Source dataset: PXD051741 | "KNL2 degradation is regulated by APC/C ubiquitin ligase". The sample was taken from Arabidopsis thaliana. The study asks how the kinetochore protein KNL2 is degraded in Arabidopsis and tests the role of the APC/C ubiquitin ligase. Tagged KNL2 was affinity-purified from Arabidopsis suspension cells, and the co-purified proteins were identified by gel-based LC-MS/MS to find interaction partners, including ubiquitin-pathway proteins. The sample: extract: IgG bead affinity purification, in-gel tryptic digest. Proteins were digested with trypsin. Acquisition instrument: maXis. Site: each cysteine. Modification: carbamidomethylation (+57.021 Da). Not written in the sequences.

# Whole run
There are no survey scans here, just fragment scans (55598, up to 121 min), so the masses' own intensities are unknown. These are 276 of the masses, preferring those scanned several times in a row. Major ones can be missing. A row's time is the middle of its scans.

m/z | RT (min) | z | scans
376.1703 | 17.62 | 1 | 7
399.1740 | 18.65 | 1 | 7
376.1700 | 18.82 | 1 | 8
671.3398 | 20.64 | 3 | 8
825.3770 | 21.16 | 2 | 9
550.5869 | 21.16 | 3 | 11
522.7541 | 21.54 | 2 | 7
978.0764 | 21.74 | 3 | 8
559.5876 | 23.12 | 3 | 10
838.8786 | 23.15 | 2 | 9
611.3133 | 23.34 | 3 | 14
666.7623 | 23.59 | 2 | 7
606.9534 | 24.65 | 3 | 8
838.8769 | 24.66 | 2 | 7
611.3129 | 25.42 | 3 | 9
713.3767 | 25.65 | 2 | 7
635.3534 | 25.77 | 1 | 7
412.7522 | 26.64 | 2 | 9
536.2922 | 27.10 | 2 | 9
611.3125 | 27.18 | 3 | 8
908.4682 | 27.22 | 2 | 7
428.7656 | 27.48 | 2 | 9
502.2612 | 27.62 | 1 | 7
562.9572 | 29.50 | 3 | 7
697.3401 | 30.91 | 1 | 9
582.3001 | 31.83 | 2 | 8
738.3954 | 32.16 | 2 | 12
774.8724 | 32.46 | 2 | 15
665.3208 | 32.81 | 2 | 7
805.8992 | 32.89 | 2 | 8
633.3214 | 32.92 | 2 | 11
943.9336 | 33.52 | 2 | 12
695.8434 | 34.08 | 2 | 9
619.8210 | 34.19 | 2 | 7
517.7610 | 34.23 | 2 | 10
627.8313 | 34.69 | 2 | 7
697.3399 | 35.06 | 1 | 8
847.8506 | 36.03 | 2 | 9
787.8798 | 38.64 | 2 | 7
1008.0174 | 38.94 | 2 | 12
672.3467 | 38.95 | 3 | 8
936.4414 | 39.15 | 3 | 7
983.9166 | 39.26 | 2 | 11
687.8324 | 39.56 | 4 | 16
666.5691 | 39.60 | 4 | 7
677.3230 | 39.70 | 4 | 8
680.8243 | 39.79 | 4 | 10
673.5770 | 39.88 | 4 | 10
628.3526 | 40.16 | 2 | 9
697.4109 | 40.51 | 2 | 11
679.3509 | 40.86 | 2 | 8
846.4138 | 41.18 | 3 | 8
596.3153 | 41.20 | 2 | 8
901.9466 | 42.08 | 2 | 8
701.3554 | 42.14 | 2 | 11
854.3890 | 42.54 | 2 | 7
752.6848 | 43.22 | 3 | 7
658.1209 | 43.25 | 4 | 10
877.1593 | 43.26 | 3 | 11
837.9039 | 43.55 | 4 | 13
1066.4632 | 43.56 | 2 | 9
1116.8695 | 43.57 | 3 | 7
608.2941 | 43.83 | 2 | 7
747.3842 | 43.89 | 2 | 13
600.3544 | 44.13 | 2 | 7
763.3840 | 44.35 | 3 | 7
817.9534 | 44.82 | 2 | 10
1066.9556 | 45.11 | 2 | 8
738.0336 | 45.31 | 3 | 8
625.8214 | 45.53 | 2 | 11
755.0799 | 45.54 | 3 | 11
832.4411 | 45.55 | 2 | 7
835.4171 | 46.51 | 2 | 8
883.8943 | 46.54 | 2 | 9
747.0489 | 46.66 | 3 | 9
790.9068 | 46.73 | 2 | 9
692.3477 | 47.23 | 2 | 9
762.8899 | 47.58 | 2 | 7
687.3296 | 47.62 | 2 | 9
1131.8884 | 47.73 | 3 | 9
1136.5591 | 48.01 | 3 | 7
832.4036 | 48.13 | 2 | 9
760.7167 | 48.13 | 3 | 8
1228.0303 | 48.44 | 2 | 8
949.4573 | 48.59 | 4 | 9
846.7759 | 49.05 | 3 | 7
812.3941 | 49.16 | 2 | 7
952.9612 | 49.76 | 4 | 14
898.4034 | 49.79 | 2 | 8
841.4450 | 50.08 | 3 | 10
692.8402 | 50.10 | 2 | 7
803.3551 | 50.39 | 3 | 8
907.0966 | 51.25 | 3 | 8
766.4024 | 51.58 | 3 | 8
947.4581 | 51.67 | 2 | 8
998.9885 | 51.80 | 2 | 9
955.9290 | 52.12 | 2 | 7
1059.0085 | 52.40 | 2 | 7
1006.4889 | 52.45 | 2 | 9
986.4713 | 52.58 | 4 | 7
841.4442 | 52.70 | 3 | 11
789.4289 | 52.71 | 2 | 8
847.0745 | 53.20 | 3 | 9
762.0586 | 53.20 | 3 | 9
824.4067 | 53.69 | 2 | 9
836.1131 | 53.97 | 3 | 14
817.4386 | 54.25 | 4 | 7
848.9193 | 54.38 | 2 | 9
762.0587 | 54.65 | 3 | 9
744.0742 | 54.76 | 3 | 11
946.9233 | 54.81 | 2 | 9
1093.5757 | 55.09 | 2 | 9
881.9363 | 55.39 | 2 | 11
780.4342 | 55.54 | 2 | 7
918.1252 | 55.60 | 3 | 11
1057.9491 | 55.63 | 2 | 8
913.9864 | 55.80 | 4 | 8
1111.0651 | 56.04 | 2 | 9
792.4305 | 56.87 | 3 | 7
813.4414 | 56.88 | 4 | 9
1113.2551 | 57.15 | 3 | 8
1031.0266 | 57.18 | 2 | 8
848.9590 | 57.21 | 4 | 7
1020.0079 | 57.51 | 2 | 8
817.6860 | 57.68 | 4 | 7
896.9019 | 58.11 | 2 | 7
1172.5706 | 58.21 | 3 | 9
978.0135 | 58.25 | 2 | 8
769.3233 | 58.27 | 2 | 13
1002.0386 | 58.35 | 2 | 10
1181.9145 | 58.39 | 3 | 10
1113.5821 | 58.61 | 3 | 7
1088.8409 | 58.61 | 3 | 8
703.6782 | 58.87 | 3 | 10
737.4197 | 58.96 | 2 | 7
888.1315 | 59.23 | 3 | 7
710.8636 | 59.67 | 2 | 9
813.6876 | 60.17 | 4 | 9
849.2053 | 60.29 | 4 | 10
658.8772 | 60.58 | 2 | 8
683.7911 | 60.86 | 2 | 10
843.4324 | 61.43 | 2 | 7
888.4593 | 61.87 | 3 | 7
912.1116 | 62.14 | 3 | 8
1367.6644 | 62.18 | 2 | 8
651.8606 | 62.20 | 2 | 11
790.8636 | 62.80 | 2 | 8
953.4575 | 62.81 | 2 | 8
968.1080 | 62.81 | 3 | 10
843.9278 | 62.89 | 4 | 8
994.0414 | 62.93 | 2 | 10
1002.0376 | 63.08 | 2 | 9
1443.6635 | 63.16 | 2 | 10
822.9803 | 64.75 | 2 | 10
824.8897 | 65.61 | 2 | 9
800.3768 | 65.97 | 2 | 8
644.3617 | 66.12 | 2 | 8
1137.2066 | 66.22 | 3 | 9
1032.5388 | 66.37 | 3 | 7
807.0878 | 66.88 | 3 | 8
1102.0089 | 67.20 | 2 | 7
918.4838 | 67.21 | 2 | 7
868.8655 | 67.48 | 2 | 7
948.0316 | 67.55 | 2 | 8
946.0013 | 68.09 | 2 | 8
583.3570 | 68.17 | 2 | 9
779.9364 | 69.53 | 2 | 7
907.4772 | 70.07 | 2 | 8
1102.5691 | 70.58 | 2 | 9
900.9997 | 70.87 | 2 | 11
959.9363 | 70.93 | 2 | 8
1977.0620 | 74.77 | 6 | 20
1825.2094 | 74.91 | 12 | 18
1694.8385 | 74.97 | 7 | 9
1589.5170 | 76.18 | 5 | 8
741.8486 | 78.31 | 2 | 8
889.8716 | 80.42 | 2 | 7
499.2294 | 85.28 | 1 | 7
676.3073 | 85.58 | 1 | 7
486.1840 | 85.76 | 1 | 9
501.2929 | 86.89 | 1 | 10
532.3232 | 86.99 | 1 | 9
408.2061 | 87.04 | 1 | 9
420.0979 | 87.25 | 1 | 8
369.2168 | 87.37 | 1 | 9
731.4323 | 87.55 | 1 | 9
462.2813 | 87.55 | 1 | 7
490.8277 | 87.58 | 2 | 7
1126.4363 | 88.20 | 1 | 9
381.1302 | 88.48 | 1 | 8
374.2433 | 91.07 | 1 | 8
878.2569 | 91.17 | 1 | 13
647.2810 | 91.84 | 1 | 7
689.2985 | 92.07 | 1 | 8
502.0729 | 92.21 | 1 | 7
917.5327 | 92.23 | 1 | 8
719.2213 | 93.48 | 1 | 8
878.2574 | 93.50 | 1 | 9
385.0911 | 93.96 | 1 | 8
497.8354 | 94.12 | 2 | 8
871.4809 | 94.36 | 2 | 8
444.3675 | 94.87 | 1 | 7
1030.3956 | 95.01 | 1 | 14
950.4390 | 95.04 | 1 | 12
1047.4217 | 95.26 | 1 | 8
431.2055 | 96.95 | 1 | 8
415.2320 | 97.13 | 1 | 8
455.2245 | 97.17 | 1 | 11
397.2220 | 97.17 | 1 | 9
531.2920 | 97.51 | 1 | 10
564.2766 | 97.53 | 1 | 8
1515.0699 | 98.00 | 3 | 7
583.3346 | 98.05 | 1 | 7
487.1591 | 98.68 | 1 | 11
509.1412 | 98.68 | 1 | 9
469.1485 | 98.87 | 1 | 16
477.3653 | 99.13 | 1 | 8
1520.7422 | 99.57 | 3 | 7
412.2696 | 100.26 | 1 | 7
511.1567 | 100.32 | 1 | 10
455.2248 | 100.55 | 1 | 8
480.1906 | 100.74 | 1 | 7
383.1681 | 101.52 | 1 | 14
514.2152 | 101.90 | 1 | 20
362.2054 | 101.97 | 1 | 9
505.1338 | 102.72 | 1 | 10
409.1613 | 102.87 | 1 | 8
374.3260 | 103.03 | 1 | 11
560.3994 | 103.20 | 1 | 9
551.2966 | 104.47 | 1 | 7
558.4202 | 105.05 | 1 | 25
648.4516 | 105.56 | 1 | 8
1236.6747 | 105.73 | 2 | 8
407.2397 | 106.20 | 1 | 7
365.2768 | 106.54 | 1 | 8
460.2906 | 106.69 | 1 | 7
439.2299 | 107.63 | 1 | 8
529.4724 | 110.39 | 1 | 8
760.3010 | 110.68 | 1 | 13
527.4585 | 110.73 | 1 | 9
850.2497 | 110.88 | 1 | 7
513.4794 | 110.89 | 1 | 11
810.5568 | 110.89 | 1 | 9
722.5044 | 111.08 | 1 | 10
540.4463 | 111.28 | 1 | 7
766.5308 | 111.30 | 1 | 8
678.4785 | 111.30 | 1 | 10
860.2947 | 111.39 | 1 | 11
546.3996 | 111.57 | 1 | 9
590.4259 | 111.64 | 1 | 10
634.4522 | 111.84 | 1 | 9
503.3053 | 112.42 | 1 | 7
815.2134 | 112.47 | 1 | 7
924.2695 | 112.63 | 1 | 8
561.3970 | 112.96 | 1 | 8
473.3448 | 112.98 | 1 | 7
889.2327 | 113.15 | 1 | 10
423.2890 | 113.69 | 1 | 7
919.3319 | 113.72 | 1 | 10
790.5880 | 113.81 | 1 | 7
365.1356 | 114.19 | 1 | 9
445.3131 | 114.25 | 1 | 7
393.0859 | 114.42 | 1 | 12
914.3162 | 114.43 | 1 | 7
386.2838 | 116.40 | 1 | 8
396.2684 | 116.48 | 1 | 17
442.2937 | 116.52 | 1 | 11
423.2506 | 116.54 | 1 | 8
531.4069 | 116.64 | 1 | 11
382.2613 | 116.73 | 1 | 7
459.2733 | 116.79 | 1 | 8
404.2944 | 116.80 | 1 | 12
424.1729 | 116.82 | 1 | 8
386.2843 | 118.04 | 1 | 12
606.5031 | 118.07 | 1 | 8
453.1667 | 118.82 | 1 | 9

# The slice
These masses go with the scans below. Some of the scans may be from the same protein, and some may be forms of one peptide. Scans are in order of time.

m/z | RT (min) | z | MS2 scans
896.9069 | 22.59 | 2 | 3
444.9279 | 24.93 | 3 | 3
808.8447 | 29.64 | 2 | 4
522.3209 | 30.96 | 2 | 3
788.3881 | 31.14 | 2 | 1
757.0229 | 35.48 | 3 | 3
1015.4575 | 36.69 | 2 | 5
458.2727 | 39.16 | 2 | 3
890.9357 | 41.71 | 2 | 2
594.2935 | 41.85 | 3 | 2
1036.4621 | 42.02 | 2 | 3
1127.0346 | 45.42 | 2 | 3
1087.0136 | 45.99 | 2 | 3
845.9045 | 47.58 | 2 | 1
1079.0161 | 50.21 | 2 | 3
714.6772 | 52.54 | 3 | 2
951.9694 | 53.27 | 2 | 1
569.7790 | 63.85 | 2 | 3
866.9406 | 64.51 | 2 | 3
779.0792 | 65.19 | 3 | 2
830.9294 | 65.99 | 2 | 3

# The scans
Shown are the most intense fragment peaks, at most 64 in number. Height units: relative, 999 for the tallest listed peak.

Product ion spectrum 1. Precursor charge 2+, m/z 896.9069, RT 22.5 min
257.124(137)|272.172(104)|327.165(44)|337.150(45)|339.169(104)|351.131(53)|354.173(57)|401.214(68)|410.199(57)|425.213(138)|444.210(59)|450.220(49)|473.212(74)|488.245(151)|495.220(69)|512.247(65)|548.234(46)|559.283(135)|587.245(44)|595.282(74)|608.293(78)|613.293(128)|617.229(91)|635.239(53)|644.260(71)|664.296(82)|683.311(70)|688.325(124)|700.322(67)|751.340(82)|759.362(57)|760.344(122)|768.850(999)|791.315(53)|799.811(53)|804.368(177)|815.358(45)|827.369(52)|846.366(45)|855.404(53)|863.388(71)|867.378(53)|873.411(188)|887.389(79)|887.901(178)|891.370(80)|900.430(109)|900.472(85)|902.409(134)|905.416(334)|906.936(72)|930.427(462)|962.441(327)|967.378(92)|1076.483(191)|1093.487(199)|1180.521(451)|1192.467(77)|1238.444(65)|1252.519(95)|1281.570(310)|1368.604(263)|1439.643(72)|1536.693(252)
Top hit: ANAPASTSYGNAEASEPR
Probability: 0.99
Other candidates: nothing close
Protein: Outer envelope protein 61 (OEP61, B7ZWR6)
Assigned peaks:
257.124 → b3
272.172 → y2
327.165 → internal-APAS
337.150 → b4-17
354.173 → b4
401.214 → y3
425.213 → b5
444.210 → internal-PASTS
488.245 → y4
495.220 → b6-17
512.247 → b6
559.283 → y5
595.282 → b7-18
613.293 → b7
688.325 → y6
700.322 → b8
759.362 → y7
768.850 → y15(2+)
804.368 → y16(2+)
846.366 → b9-17
863.388 → b9
873.411 → y8
887.901 → precursor-18(2+)
930.427 → y9
1093.487 → y10
1180.521 → y11
1281.570 → y12
1368.604 → y13
1439.643 → y14
1536.693 → y15

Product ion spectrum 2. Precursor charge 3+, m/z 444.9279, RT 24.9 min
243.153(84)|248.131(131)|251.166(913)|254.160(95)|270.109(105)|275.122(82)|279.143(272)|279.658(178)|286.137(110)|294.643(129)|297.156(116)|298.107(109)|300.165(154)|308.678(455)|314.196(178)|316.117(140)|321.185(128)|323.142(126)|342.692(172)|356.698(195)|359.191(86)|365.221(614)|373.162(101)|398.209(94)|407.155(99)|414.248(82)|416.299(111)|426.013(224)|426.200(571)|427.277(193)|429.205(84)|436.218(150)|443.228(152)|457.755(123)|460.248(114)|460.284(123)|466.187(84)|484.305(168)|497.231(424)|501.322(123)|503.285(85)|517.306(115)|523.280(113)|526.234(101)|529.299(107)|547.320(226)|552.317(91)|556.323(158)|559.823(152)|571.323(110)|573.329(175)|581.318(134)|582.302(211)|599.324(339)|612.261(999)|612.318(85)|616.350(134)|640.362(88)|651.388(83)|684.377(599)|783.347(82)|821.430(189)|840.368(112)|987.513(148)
Top hit: TLLALHHSATLR
Probability: 0.85
Other candidates: nothing close
Protein: 26S proteasome non-ATPase regulatory subunit 3 homolog A (RPN3A, Q9LNU4) (or a close relative)
Assigned peaks:
342.692 → y6(2+)
460.284 → y4
503.285 → y9(2+)
547.320 → y5
559.823 → y10(2+)
684.377 → y6
821.430 → y7

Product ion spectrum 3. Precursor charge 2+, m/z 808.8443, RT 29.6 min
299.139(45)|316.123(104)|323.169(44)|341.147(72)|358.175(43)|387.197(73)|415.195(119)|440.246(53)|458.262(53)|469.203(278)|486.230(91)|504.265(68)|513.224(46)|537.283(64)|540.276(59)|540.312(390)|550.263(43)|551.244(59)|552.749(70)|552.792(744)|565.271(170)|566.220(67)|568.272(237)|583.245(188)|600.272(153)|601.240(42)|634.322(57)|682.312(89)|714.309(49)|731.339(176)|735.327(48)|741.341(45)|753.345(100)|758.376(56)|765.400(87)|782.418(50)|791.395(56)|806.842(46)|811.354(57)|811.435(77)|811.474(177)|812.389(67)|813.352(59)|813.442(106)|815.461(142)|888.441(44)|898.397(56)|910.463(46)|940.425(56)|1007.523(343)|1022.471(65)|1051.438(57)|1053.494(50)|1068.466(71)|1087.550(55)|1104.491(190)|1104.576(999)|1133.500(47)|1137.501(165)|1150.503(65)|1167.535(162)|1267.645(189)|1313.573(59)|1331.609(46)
Top hit: SYFDPHEAYGDSTK
Probability: 0.60
Other candidates: nothing close
Protein: Suppressor of mec-8 and unc-52 protein homolog 1 (SMU1, Q8W117), if the peptide is right
Assigned peaks:
552.749 → y10(2+)
741.341 → y7
1104.491 → y10

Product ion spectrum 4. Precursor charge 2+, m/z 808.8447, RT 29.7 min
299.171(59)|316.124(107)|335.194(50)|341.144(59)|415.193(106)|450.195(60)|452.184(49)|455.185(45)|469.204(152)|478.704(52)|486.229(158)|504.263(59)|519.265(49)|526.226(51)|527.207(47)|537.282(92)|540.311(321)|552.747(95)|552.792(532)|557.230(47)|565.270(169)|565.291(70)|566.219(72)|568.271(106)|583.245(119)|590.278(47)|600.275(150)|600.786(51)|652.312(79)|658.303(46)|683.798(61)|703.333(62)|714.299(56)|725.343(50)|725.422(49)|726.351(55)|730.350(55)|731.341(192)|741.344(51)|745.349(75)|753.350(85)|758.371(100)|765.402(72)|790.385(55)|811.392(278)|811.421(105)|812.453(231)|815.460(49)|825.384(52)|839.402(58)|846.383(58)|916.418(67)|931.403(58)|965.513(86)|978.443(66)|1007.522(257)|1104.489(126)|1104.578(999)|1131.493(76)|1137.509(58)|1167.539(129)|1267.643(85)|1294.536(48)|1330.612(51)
Top hit: SYFDPHEAYGDSTK
Probability: 0.90
Other candidates: nothing close
Protein: Suppressor of mec-8 and unc-52 protein homolog 1 (SMU1, Q8W117)
Assigned peaks:
335.194 → y3
552.747 → y10(2+)
683.798 → y12(2+)
741.344 → y7
1104.489 → y10

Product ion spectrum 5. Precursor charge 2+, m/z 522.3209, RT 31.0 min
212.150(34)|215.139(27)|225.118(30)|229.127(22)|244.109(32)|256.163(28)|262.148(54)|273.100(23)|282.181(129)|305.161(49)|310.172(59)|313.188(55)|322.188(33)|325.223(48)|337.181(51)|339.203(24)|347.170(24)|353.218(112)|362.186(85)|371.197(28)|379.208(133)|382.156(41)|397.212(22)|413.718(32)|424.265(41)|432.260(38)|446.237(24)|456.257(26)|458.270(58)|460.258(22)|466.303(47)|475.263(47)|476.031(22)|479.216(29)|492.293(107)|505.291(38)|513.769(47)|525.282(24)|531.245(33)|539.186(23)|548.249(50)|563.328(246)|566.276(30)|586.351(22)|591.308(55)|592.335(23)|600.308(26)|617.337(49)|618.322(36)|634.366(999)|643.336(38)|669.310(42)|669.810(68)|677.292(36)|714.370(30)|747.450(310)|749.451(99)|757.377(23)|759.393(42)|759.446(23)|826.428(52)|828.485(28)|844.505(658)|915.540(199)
Top hit: KAPIAALGFR
Probability: 0.99
Other candidates: nothing close
Protein: 26S proteasome non-ATPase regulatory subunit 3 homolog A (RPN3A, Q9LNU4)
Assigned peaks:
256.163 → internal-IAA
282.181 → internal-API
305.161 → y2-17
313.188 → internal-AALG
322.188 → y2
353.218 → b8-17(2+)
362.186 → y3-17
379.208 → y3
458.270 → y9(2+)
466.303 → internal-PIAAL
475.263 → y4-17
492.293 → y4
563.328 → y5
617.337 → y6-17
634.366 → y6
747.450 → y7
844.505 → y8
915.540 → y9

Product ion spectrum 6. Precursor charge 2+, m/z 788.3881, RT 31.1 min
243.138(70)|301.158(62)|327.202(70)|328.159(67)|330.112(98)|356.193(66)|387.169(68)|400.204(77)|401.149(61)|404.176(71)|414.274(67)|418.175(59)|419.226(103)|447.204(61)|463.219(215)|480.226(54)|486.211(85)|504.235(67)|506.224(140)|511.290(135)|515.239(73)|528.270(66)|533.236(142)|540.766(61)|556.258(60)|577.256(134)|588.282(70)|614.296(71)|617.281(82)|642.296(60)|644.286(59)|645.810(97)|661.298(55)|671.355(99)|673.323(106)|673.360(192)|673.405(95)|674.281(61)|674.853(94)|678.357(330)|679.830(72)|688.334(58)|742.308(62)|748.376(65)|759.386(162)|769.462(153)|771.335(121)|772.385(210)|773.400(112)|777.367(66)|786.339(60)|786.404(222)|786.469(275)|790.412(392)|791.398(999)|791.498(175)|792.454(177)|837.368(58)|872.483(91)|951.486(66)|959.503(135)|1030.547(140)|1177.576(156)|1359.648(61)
Top hit: AQQAM[Oxidation]ASLSPDALEK
Probability: 0.90
Other candidates: nothing close
Protein: Outer envelope protein 61 (OEP61, B7ZWR6)
Assigned peaks:
328.159 → b3
617.281 → b6
679.830 → y13-18(2+)
759.386 → y7
872.483 → y8
959.503 → y9
1030.547 → y10
1177.576 → y11
1359.648 → y13-17

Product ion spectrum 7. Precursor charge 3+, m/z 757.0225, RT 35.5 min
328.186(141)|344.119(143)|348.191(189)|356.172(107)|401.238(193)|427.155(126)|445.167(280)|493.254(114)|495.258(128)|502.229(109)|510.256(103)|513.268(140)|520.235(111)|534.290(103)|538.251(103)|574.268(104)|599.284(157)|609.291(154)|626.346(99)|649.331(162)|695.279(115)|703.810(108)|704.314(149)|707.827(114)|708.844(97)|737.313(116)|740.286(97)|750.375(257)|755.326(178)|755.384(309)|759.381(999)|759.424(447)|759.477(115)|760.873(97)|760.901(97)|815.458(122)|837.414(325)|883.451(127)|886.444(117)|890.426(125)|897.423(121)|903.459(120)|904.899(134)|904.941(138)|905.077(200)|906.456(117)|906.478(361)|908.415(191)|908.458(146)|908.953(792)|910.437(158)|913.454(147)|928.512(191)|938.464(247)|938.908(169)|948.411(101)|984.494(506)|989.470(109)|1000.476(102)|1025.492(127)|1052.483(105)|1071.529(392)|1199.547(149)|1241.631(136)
Top hit: DNNTPSQSIISSSTSTM[Oxidation]QNLK
Probability: 0.90
Other candidates: nothing close
Protein: 26S proteasome non-ATPase regulatory subunit 3 homolog A (RPN3A, Q9LNU4)
Assigned peaks:
344.119 → b3
427.155 → b4-18
445.167 → b4
649.331 → y5
740.286 → b7-17
750.375 → y6
837.414 → y7
938.464 → y8
1025.492 → y9
1199.547 → y11

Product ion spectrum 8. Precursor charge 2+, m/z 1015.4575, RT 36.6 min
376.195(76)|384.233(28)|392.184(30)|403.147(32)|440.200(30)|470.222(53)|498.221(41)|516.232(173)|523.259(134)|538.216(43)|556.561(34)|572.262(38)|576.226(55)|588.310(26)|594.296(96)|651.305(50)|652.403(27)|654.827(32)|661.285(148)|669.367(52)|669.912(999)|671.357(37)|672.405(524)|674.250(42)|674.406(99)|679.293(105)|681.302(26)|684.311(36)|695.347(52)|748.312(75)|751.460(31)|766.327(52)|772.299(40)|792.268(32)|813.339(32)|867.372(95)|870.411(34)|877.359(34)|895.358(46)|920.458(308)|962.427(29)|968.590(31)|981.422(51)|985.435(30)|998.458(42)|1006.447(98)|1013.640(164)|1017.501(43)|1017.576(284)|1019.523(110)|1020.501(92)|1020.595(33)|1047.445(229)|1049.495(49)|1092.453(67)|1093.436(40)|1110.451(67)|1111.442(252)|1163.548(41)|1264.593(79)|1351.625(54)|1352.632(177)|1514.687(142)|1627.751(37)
Top hit: ETGDIYSTNEPQTAFNSR
Probability: 0.99
Other candidates: nothing close
Protein: 26S proteasome non-ATPase regulatory subunit 3 homolog A (RPN3A, Q9LNU4) (or a close relative)
Assigned peaks:
376.195 → y3
392.184 → internal-DIY
403.147 → b4
498.221 → b5-18
516.232 → b5
523.259 → y4
594.296 → y5
661.285 → b6-18
679.293 → b6
695.347 → y6
748.312 → b7-18
766.327 → b7
867.372 → b8
920.458 → y8
981.422 → b9
1006.447 → precursor-18(2+)
1049.495 → y9
1092.453 → b10-18
1093.436 → b10-17
1110.451 → b10
1163.548 → y10
1264.593 → y11
1351.625 → y12
1514.687 → y13

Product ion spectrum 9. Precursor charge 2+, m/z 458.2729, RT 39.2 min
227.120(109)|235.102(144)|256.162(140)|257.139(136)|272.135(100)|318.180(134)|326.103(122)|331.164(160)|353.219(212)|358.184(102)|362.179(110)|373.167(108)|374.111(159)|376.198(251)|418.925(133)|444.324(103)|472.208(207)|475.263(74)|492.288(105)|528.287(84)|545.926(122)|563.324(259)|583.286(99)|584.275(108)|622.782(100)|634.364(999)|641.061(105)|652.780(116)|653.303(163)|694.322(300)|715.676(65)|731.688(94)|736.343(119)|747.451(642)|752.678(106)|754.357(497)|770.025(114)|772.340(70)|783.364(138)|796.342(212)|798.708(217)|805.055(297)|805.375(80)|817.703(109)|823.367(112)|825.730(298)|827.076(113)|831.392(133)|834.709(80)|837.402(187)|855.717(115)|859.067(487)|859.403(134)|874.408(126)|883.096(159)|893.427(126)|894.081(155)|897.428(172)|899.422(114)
Against scan 5, this peptide measures about 128.10 Da lighter. Recurring here: that scan's y4, y5, y6 and y7.
Top hit: APIAALGFR
Probability: 0.99
Other candidates: nothing close
Protein: 26S proteasome non-ATPase regulatory subunit 3 homolog A (RPN3A, Q9LNU4)
Assigned peaks:
256.162 → internal-IAA
318.180 → internal-LGF
353.219 → b4
362.179 → y3-17
475.263 → y4-17
492.288 → y4
563.324 → y5
634.364 → y6
747.451 → y7

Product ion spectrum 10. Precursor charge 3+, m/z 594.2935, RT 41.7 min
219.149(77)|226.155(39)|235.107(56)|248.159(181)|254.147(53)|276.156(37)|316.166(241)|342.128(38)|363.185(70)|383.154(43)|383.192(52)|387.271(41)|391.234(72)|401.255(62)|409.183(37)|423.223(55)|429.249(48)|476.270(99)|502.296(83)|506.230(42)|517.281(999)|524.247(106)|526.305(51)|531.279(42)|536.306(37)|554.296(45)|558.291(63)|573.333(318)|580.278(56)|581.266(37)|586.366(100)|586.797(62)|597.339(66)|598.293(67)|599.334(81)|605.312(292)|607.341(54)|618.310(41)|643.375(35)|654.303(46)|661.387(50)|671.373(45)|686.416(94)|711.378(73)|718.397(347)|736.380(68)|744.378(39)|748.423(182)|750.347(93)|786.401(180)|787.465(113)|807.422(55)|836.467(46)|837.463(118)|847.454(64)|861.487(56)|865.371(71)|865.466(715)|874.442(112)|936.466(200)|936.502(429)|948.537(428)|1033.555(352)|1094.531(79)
Top hit: AHEVSPEDETIADVLR
Probability: 0.90
Other candidates: nothing close
Protein: Outer envelope protein 61 (OEP61, B7ZWR6)
Assigned peaks:
387.271 → y3
502.296 → y4
506.230 → b5-18
524.247 → b5
573.333 → y5
686.416 → y6
750.347 → b7
787.465 → y7
865.371 → b8

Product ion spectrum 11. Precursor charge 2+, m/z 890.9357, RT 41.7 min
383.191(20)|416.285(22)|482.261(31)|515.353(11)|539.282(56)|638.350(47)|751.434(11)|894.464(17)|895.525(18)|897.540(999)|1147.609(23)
Top hit: AHEVSPEDETIADVLR
Probability: 0.60
Other candidates: nothing close
Protein: Outer envelope protein 61 (OEP61, B7ZWR6), if the peptide is right
Assigned peaks: -

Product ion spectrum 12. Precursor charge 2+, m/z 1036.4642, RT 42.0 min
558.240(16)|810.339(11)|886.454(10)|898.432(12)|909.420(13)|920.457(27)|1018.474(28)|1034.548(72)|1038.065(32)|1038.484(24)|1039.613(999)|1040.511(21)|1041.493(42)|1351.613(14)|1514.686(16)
Top hit: [Acetyl]-ETGDIYSTNEPQTAFNSR
Probability: 0.35
Other candidates: nothing close
Protein: 26S proteasome non-ATPase regulatory subunit 3 homolog A (RPN3A, Q9LNU4) (or a close relative), if the peptide is right
Assigned peaks:
558.240 → b5
920.457 → y8
1351.613 → y12
1514.686 → y13

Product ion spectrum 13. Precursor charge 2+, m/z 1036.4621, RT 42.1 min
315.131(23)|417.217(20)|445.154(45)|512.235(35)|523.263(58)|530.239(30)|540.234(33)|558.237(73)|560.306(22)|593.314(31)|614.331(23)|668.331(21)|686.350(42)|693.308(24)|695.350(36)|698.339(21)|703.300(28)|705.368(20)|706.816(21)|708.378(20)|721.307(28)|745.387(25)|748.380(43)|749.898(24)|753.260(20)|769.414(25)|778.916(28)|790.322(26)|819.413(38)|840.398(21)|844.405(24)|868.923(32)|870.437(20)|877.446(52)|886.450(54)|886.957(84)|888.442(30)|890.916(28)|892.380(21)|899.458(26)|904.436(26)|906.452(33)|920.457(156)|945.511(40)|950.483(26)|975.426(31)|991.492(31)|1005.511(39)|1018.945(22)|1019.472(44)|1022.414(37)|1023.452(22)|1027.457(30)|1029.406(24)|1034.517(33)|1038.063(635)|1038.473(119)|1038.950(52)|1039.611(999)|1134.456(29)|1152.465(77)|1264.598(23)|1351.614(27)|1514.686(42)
Top hit: [Acetyl]-ETGDIYSTNEPQTAFNSR
Probability: 0.40
Other candidates: nothing close
Protein: 26S proteasome non-ATPase regulatory subunit 3 homolog A (RPN3A, Q9LNU4) (or a close relative), if the peptide is right
Assigned peaks:
445.154 → b4
523.263 → y4
540.234 → b5-18
558.237 → b5
693.308 → a6
695.350 → y6
703.300 → b6-18
721.307 → b6
790.322 → b7-18
920.457 → y8
1027.457 → precursor-18(2+)
1134.456 → b10-18
1152.465 → b10
1264.598 → y11
1351.614 → y12
1514.686 → y13

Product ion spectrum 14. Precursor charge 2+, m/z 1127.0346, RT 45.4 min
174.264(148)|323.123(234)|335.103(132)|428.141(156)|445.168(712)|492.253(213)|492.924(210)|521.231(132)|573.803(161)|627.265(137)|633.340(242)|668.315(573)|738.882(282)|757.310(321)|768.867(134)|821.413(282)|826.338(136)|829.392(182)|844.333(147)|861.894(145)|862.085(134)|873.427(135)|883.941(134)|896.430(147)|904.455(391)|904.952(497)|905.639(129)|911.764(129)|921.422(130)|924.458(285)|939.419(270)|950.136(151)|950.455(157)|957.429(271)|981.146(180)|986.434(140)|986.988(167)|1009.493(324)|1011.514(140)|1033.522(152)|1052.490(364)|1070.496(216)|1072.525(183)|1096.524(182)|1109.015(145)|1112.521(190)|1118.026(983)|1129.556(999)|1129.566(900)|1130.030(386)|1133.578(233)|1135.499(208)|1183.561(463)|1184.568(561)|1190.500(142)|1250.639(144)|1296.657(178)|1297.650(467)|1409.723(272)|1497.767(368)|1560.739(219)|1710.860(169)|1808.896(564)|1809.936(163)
Relative to scan 7, the neutral mass is about 15.99 Da lighter. The peaks in common include that scan's b4. Moved by the same mass: that scan's y5 to 633.340, y7 to 821.413, y9 to 1009.493, y11 to 1183.561.
Top hit: DNNTPSQSIISSSTSTMQNLK
Probability: 0.90
Other candidates: nothing close
Protein: 26S proteasome non-ATPase regulatory subunit 3 homolog A (RPN3A, Q9LNU4)
Assigned peaks:
428.141 → b4-17
445.168 → b4
633.340 → y5
757.310 → b7
821.413 → y7
826.338 → b8-18
844.333 → b8
896.430 → y17-17(2+)
904.455 → y8-18
904.952 → y17(2+)
939.419 → b9-18
957.429 → b9
1009.493 → y9
1052.490 → b10-18
1070.496 → b10
1096.524 → y10
1118.026 → precursor-18(2+)
1183.561 → y11
1184.568 → y11+i
1296.657 → y12
1409.723 → y13
1808.896 → y17

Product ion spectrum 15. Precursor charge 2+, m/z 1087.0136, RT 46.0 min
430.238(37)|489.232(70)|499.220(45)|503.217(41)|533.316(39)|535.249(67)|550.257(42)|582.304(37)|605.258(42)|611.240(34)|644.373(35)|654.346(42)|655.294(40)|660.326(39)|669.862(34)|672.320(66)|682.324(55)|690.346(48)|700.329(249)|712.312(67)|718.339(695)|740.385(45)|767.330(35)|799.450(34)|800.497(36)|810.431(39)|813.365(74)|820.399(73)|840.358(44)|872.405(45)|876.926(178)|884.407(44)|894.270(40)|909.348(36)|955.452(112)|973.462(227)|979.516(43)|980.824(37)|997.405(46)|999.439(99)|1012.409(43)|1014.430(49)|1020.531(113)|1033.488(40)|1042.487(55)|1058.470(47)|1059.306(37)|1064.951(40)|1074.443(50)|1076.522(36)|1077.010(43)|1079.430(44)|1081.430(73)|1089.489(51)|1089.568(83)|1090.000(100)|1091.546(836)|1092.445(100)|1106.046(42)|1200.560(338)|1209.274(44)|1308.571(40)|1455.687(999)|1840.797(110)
Top hit: SGFEPSIPSAPPADLQEQM[Oxidation]R
Probability: 0.90
Other candidates: nothing close
Protein: Outer envelope protein 61 (OEP61, B7ZWR6)
Assigned peaks:
605.258 → b6
690.346 → a7
700.329 → b7-18
718.339 → b7
820.399 → y6
876.926 → y16(2+)
884.407 → b9-18
955.452 → b10-18
973.462 → b10
1200.560 → y10
1455.687 → y13

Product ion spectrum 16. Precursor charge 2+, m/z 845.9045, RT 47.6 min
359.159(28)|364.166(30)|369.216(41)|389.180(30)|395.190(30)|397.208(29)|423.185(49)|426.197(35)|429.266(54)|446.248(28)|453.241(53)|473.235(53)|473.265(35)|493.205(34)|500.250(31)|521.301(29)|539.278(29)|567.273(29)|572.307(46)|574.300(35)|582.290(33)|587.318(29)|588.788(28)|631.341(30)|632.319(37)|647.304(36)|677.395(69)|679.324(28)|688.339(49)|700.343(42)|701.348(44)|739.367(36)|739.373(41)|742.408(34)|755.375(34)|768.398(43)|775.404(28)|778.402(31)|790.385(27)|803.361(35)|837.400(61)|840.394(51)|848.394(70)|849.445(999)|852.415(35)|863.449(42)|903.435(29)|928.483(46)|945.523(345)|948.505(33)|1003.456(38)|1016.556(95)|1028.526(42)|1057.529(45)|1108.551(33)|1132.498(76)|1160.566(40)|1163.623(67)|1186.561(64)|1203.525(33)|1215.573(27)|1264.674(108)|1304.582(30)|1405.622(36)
Top hit: QTQFEEWGVIGGPDK
Probability: 0.90
Other candidates: nothing close
Protein: Rhodanese-like domain-containing protein 7 (STR7, Q1JPN0)
Assigned peaks:
473.235 → y5
742.408 → y8
837.400 → precursor-17(2+)
928.483 → y9
1057.529 → y10
1186.561 → y11

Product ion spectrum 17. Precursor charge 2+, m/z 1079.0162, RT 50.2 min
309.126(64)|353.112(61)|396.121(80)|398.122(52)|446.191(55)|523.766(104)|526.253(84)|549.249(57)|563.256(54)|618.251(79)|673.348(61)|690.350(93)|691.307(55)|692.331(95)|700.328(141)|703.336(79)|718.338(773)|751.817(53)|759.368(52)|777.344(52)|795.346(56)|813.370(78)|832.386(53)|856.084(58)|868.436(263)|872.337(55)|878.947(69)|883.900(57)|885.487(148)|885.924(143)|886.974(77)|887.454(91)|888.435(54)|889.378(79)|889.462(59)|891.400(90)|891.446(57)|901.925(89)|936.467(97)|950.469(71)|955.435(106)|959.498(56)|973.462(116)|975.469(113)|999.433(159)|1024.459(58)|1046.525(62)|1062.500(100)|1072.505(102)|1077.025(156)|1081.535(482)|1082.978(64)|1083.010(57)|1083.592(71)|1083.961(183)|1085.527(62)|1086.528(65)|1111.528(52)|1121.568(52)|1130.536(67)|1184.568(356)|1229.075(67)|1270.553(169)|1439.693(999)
Compared with scan 15, the neutral mass is about 15.99 Da lighter. The peaks in common include that scan's b7 and b10. Moved by the same mass: scan 15's y10 to 1184.568, y13 to 1439.693.
Top hit: SGFEPSIPSAPPADLQEQMR
Probability: 0.60
Other candidates: nothing close
Protein: Outer envelope protein 61 (OEP61, B7ZWR6), if the peptide is right
Assigned peaks:
563.256 → y4
691.307 → y5
700.328 → b7-18
718.338 → b7
955.435 → b10-18
973.462 → b10
1184.568 → y10
1439.693 → y13

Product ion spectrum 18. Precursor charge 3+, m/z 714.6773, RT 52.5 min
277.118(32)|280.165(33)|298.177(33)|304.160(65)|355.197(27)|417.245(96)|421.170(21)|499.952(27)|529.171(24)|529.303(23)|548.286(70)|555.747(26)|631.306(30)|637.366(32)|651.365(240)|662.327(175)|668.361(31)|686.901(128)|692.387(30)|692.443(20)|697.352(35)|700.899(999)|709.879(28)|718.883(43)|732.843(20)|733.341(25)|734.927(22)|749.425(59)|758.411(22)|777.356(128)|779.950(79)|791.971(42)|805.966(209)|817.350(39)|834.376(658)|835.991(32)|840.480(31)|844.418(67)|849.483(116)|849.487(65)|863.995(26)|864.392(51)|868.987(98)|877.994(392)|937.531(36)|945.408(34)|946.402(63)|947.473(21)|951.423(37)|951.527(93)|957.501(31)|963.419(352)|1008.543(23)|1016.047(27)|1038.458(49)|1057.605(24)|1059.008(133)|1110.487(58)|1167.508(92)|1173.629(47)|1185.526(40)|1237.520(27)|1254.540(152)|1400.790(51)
Top hit: DLKPENFLFSSSDEDASLK
Probability: 0.90
Other candidates: nothing close
Protein: Calcium-dependent protein kinase 12 (CPK12, Q42396)
Assigned peaks:
631.306 → b11-17(2+)
662.327 → y6
697.352 → b6
777.356 → y7
844.418 → b7
864.392 → y8
951.423 → y9
957.501 → b8
1038.458 → y10
1167.508 → y11-18
1185.526 → y11

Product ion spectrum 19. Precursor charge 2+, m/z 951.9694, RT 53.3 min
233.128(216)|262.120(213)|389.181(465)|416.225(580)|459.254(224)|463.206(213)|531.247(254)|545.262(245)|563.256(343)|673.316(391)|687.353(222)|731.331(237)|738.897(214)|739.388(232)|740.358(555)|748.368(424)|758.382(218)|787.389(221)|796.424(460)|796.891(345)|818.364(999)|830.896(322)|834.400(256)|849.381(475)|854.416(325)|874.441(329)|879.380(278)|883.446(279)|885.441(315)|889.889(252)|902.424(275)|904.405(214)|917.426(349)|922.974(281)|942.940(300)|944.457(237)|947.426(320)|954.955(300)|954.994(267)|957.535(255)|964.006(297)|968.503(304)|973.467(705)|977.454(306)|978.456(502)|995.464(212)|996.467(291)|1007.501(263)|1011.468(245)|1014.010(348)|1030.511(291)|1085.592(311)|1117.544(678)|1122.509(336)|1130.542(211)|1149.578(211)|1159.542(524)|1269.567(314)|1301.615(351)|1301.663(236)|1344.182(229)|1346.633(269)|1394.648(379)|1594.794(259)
Top hit: SGGGLETALSLVSSDQEPR
Probability: 0.90
Other candidates: nothing close
Protein: Protein OBERON 2 (OBE2, Q9LUB7)
Assigned peaks:
673.316 → b8
731.331 → y6
818.364 → y7
917.426 → y8
968.503 → b11-18
1030.511 → y9
1085.592 → b12
1117.544 → y10
1301.663 → y12
Looks chimeric with: AVEWDAAWSQNLDPSGR, charge 2, m/z 951.44; its peaks: y4 416.225, y5 531.247, y7 758.382, y9 973.467, y10 1159.542, y12 1301.615

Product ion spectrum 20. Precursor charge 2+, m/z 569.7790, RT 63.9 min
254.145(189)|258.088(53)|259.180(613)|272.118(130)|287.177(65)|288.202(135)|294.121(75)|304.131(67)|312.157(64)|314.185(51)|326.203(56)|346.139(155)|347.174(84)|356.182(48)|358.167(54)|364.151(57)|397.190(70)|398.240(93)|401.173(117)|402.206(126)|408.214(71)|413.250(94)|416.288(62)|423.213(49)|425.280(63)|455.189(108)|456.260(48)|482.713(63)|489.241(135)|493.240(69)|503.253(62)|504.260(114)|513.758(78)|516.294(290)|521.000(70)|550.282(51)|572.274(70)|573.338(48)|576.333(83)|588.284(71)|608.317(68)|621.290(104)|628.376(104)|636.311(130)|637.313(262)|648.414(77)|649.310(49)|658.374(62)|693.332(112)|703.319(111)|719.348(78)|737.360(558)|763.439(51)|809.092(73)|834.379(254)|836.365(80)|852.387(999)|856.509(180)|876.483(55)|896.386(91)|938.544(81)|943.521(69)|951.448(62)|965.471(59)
Top hit: [Delta:H(2)C(2)]-FLDTFAQDR
Probability: 0.85
Other candidates: nothing close
Protein: 26S proteasome non-ATPase regulatory subunit 3 homolog A (RPN3A, Q9LNU4)
Assigned peaks:
259.180 → a2
287.177 → b2
346.139 → internal-DTF-18
347.174 → internal-FAQ
364.151 → internal-DTF
401.173 → y3-17
402.206 → b3
489.241 → y4
503.253 → b4
636.311 → y5
719.348 → y6-18
737.360 → y6
834.379 → y7-18
852.387 → y7
965.471 → y8

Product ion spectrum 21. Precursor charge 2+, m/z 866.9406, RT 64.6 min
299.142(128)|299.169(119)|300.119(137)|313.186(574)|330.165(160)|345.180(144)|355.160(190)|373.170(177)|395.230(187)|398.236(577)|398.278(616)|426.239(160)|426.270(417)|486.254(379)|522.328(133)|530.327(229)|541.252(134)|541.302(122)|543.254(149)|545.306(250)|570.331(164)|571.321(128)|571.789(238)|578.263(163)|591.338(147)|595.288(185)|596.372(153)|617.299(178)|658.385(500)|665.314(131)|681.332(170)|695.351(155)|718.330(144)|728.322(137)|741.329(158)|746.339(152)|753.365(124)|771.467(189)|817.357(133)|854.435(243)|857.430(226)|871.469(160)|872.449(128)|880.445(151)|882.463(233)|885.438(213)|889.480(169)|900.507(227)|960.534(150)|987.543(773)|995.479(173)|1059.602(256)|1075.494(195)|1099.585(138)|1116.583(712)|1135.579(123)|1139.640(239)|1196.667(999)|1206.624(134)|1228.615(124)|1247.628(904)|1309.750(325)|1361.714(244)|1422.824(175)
Top hit: VGSELMESEIQELLR
Probability: 0.99
Other candidates: nothing close
Protein: Calcium-dependent protein kinase 12 (CPK12, Q42396)
Assigned peaks:
330.165 → internal-SEL
355.160 → b4-18
373.170 → b4
486.254 → b5
530.327 → y4
617.299 → b6
658.385 → y5
728.322 → b7-18
746.339 → b7
771.467 → y6
900.507 → y7
987.543 → y8
1075.494 → b10
1116.583 → y9
1247.628 → y10

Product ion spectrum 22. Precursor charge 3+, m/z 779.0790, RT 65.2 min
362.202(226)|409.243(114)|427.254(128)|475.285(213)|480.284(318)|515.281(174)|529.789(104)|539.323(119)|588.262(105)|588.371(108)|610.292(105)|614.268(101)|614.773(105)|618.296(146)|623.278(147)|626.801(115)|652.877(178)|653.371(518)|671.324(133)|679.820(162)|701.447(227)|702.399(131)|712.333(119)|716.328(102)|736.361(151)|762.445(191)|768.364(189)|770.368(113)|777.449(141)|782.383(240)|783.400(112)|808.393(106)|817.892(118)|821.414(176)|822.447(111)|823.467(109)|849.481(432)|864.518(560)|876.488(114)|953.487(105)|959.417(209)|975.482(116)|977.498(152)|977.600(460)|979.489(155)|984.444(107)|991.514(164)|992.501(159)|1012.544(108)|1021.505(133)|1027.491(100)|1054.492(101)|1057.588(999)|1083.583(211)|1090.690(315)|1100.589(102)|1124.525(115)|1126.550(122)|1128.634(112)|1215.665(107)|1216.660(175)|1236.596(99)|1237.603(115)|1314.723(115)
Top hit: GRPAFEADDQSALIYLLLSQK
Probability: 0.90
Other candidates: nothing close
Protein: Probable xyloglucan 6-xylosyltransferase 3 (XXT3, Q9LF80) (or a close relative)
Assigned peaks:
362.202 → y3
475.285 → y4
588.371 → y5
614.268 → b12-18(2+)
614.773 → b12-18(2+)+i
623.278 → b12(2+)
679.820 → b13(2+)
701.447 → y6
712.333 → b7-17
736.361 → b14(2+)
817.892 → b15(2+)
864.518 → y7
959.417 → b9
977.498 → y17(2+)
977.600 → y8
1090.690 → y9

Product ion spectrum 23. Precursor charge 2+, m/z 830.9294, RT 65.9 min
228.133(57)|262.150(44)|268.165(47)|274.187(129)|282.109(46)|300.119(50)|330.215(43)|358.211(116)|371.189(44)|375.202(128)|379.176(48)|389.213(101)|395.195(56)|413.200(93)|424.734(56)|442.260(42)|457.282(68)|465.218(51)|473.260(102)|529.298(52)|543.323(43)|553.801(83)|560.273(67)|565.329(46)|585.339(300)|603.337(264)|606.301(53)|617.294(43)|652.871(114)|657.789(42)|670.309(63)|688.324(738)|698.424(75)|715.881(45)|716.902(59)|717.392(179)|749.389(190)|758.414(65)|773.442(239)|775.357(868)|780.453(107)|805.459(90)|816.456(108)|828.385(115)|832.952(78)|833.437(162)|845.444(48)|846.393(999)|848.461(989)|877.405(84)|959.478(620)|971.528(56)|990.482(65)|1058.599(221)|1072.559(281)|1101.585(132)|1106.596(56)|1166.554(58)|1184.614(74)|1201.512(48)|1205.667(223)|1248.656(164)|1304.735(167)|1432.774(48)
Top hit: DPSLFGDLVGSAIGQGK
Probability: 0.90
Other candidates: nothing close
Protein: Tetratricopeptide repeat (TPR)-like superfamily protein (At3g16760, A0A654F7W2)
Assigned peaks:
282.109 → b3-18
300.119 → b3
389.213 → y4
395.195 → b4-18
413.200 → b4
560.273 → b5
617.294 → b6
715.881 → y15-18(2+)
717.392 → y8
816.456 → y9
1101.585 → y12
1248.656 → y13

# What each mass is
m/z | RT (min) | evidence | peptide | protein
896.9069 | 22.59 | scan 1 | ANAPASTSYGNAEASEPR | OEP61
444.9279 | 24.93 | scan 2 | TLLALHHSATLR | RPN3A (or a close relative)
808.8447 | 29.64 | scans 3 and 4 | SYFDPHEAYGDSTK | SMU1
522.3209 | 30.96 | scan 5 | KAPIAALGFR | RPN3A
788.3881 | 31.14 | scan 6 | AQQAM[Oxidation]ASLSPDALEK | OEP61
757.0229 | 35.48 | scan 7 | DNNTPSQSIISSSTSTM[Oxidation]QNLK | RPN3A
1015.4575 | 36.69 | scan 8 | ETGDIYSTNEPQTAFNSR | RPN3A (or a close relative)
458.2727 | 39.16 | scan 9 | APIAALGFR | RPN3A
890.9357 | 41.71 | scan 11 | AHEVSPEDETIADVLR (uncertain) | OEP61, if the peptide is right
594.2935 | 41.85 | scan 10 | AHEVSPEDETIADVLR | OEP61
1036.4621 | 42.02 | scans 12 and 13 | [Acetyl]-ETGDIYSTNEPQTAFNSR (only a guess) | RPN3A (or a close relative), if the peptide is right
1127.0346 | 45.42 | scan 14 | DNNTPSQSIISSSTSTMQNLK | RPN3A
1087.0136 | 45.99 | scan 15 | SGFEPSIPSAPPADLQEQM[Oxidation]R | OEP61
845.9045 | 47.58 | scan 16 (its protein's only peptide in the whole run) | QTQFEEWGVIGGPDK | STR7 (rests on one peptide)
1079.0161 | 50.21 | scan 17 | SGFEPSIPSAPPADLQEQMR (uncertain) | OEP61, if the peptide is right
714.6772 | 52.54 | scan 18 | DLKPENFLFSSSDEDASLK | CPK12
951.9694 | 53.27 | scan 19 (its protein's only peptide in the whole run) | SGGGLETALSLVSSDQEPR | OBE2 (rests on one peptide)
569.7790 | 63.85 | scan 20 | [Delta:H(2)C(2)]-FLDTFAQDR | RPN3A
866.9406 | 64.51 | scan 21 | VGSELMESEIQELLR | CPK12
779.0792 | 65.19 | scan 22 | GRPAFEADDQSALIYLLLSQK | XXT3 (or a close relative)
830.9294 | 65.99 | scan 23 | DPSLFGDLVGSAIGQGK | Tetratricopeptide repeat (TPR)-like superfamily protein (A0A654F7W2)

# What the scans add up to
- Scans 1, 6, 10 and 15: 4 peptides of Outer envelope protein 61 (OEP61, B7ZWR6). These scans cover residues 206-221, 393-410, 429-448 and 491-505 of its 554 residues. Scans 11 and 17 may belong here too.
- Scans 2, 5, 7, 8, 9, 14 and 20: 6 peptides of 26S proteasome non-ATPase regulatory subunit 3 homolog A (RPN3A, Q9LNU4). These scans cover residues 9-29, 184-195, 269-278, 335-343 and 418-435 of its 488 residues. 2 of the peptides could also come from a close relative. Scans 12 and 13 may belong here too.
- Scans 18 and 21: 2 peptides of Calcium-dependent protein kinase 12 (CPK12, Q42396). These scans cover residues 146-164 and 355-369 of its 490 residues.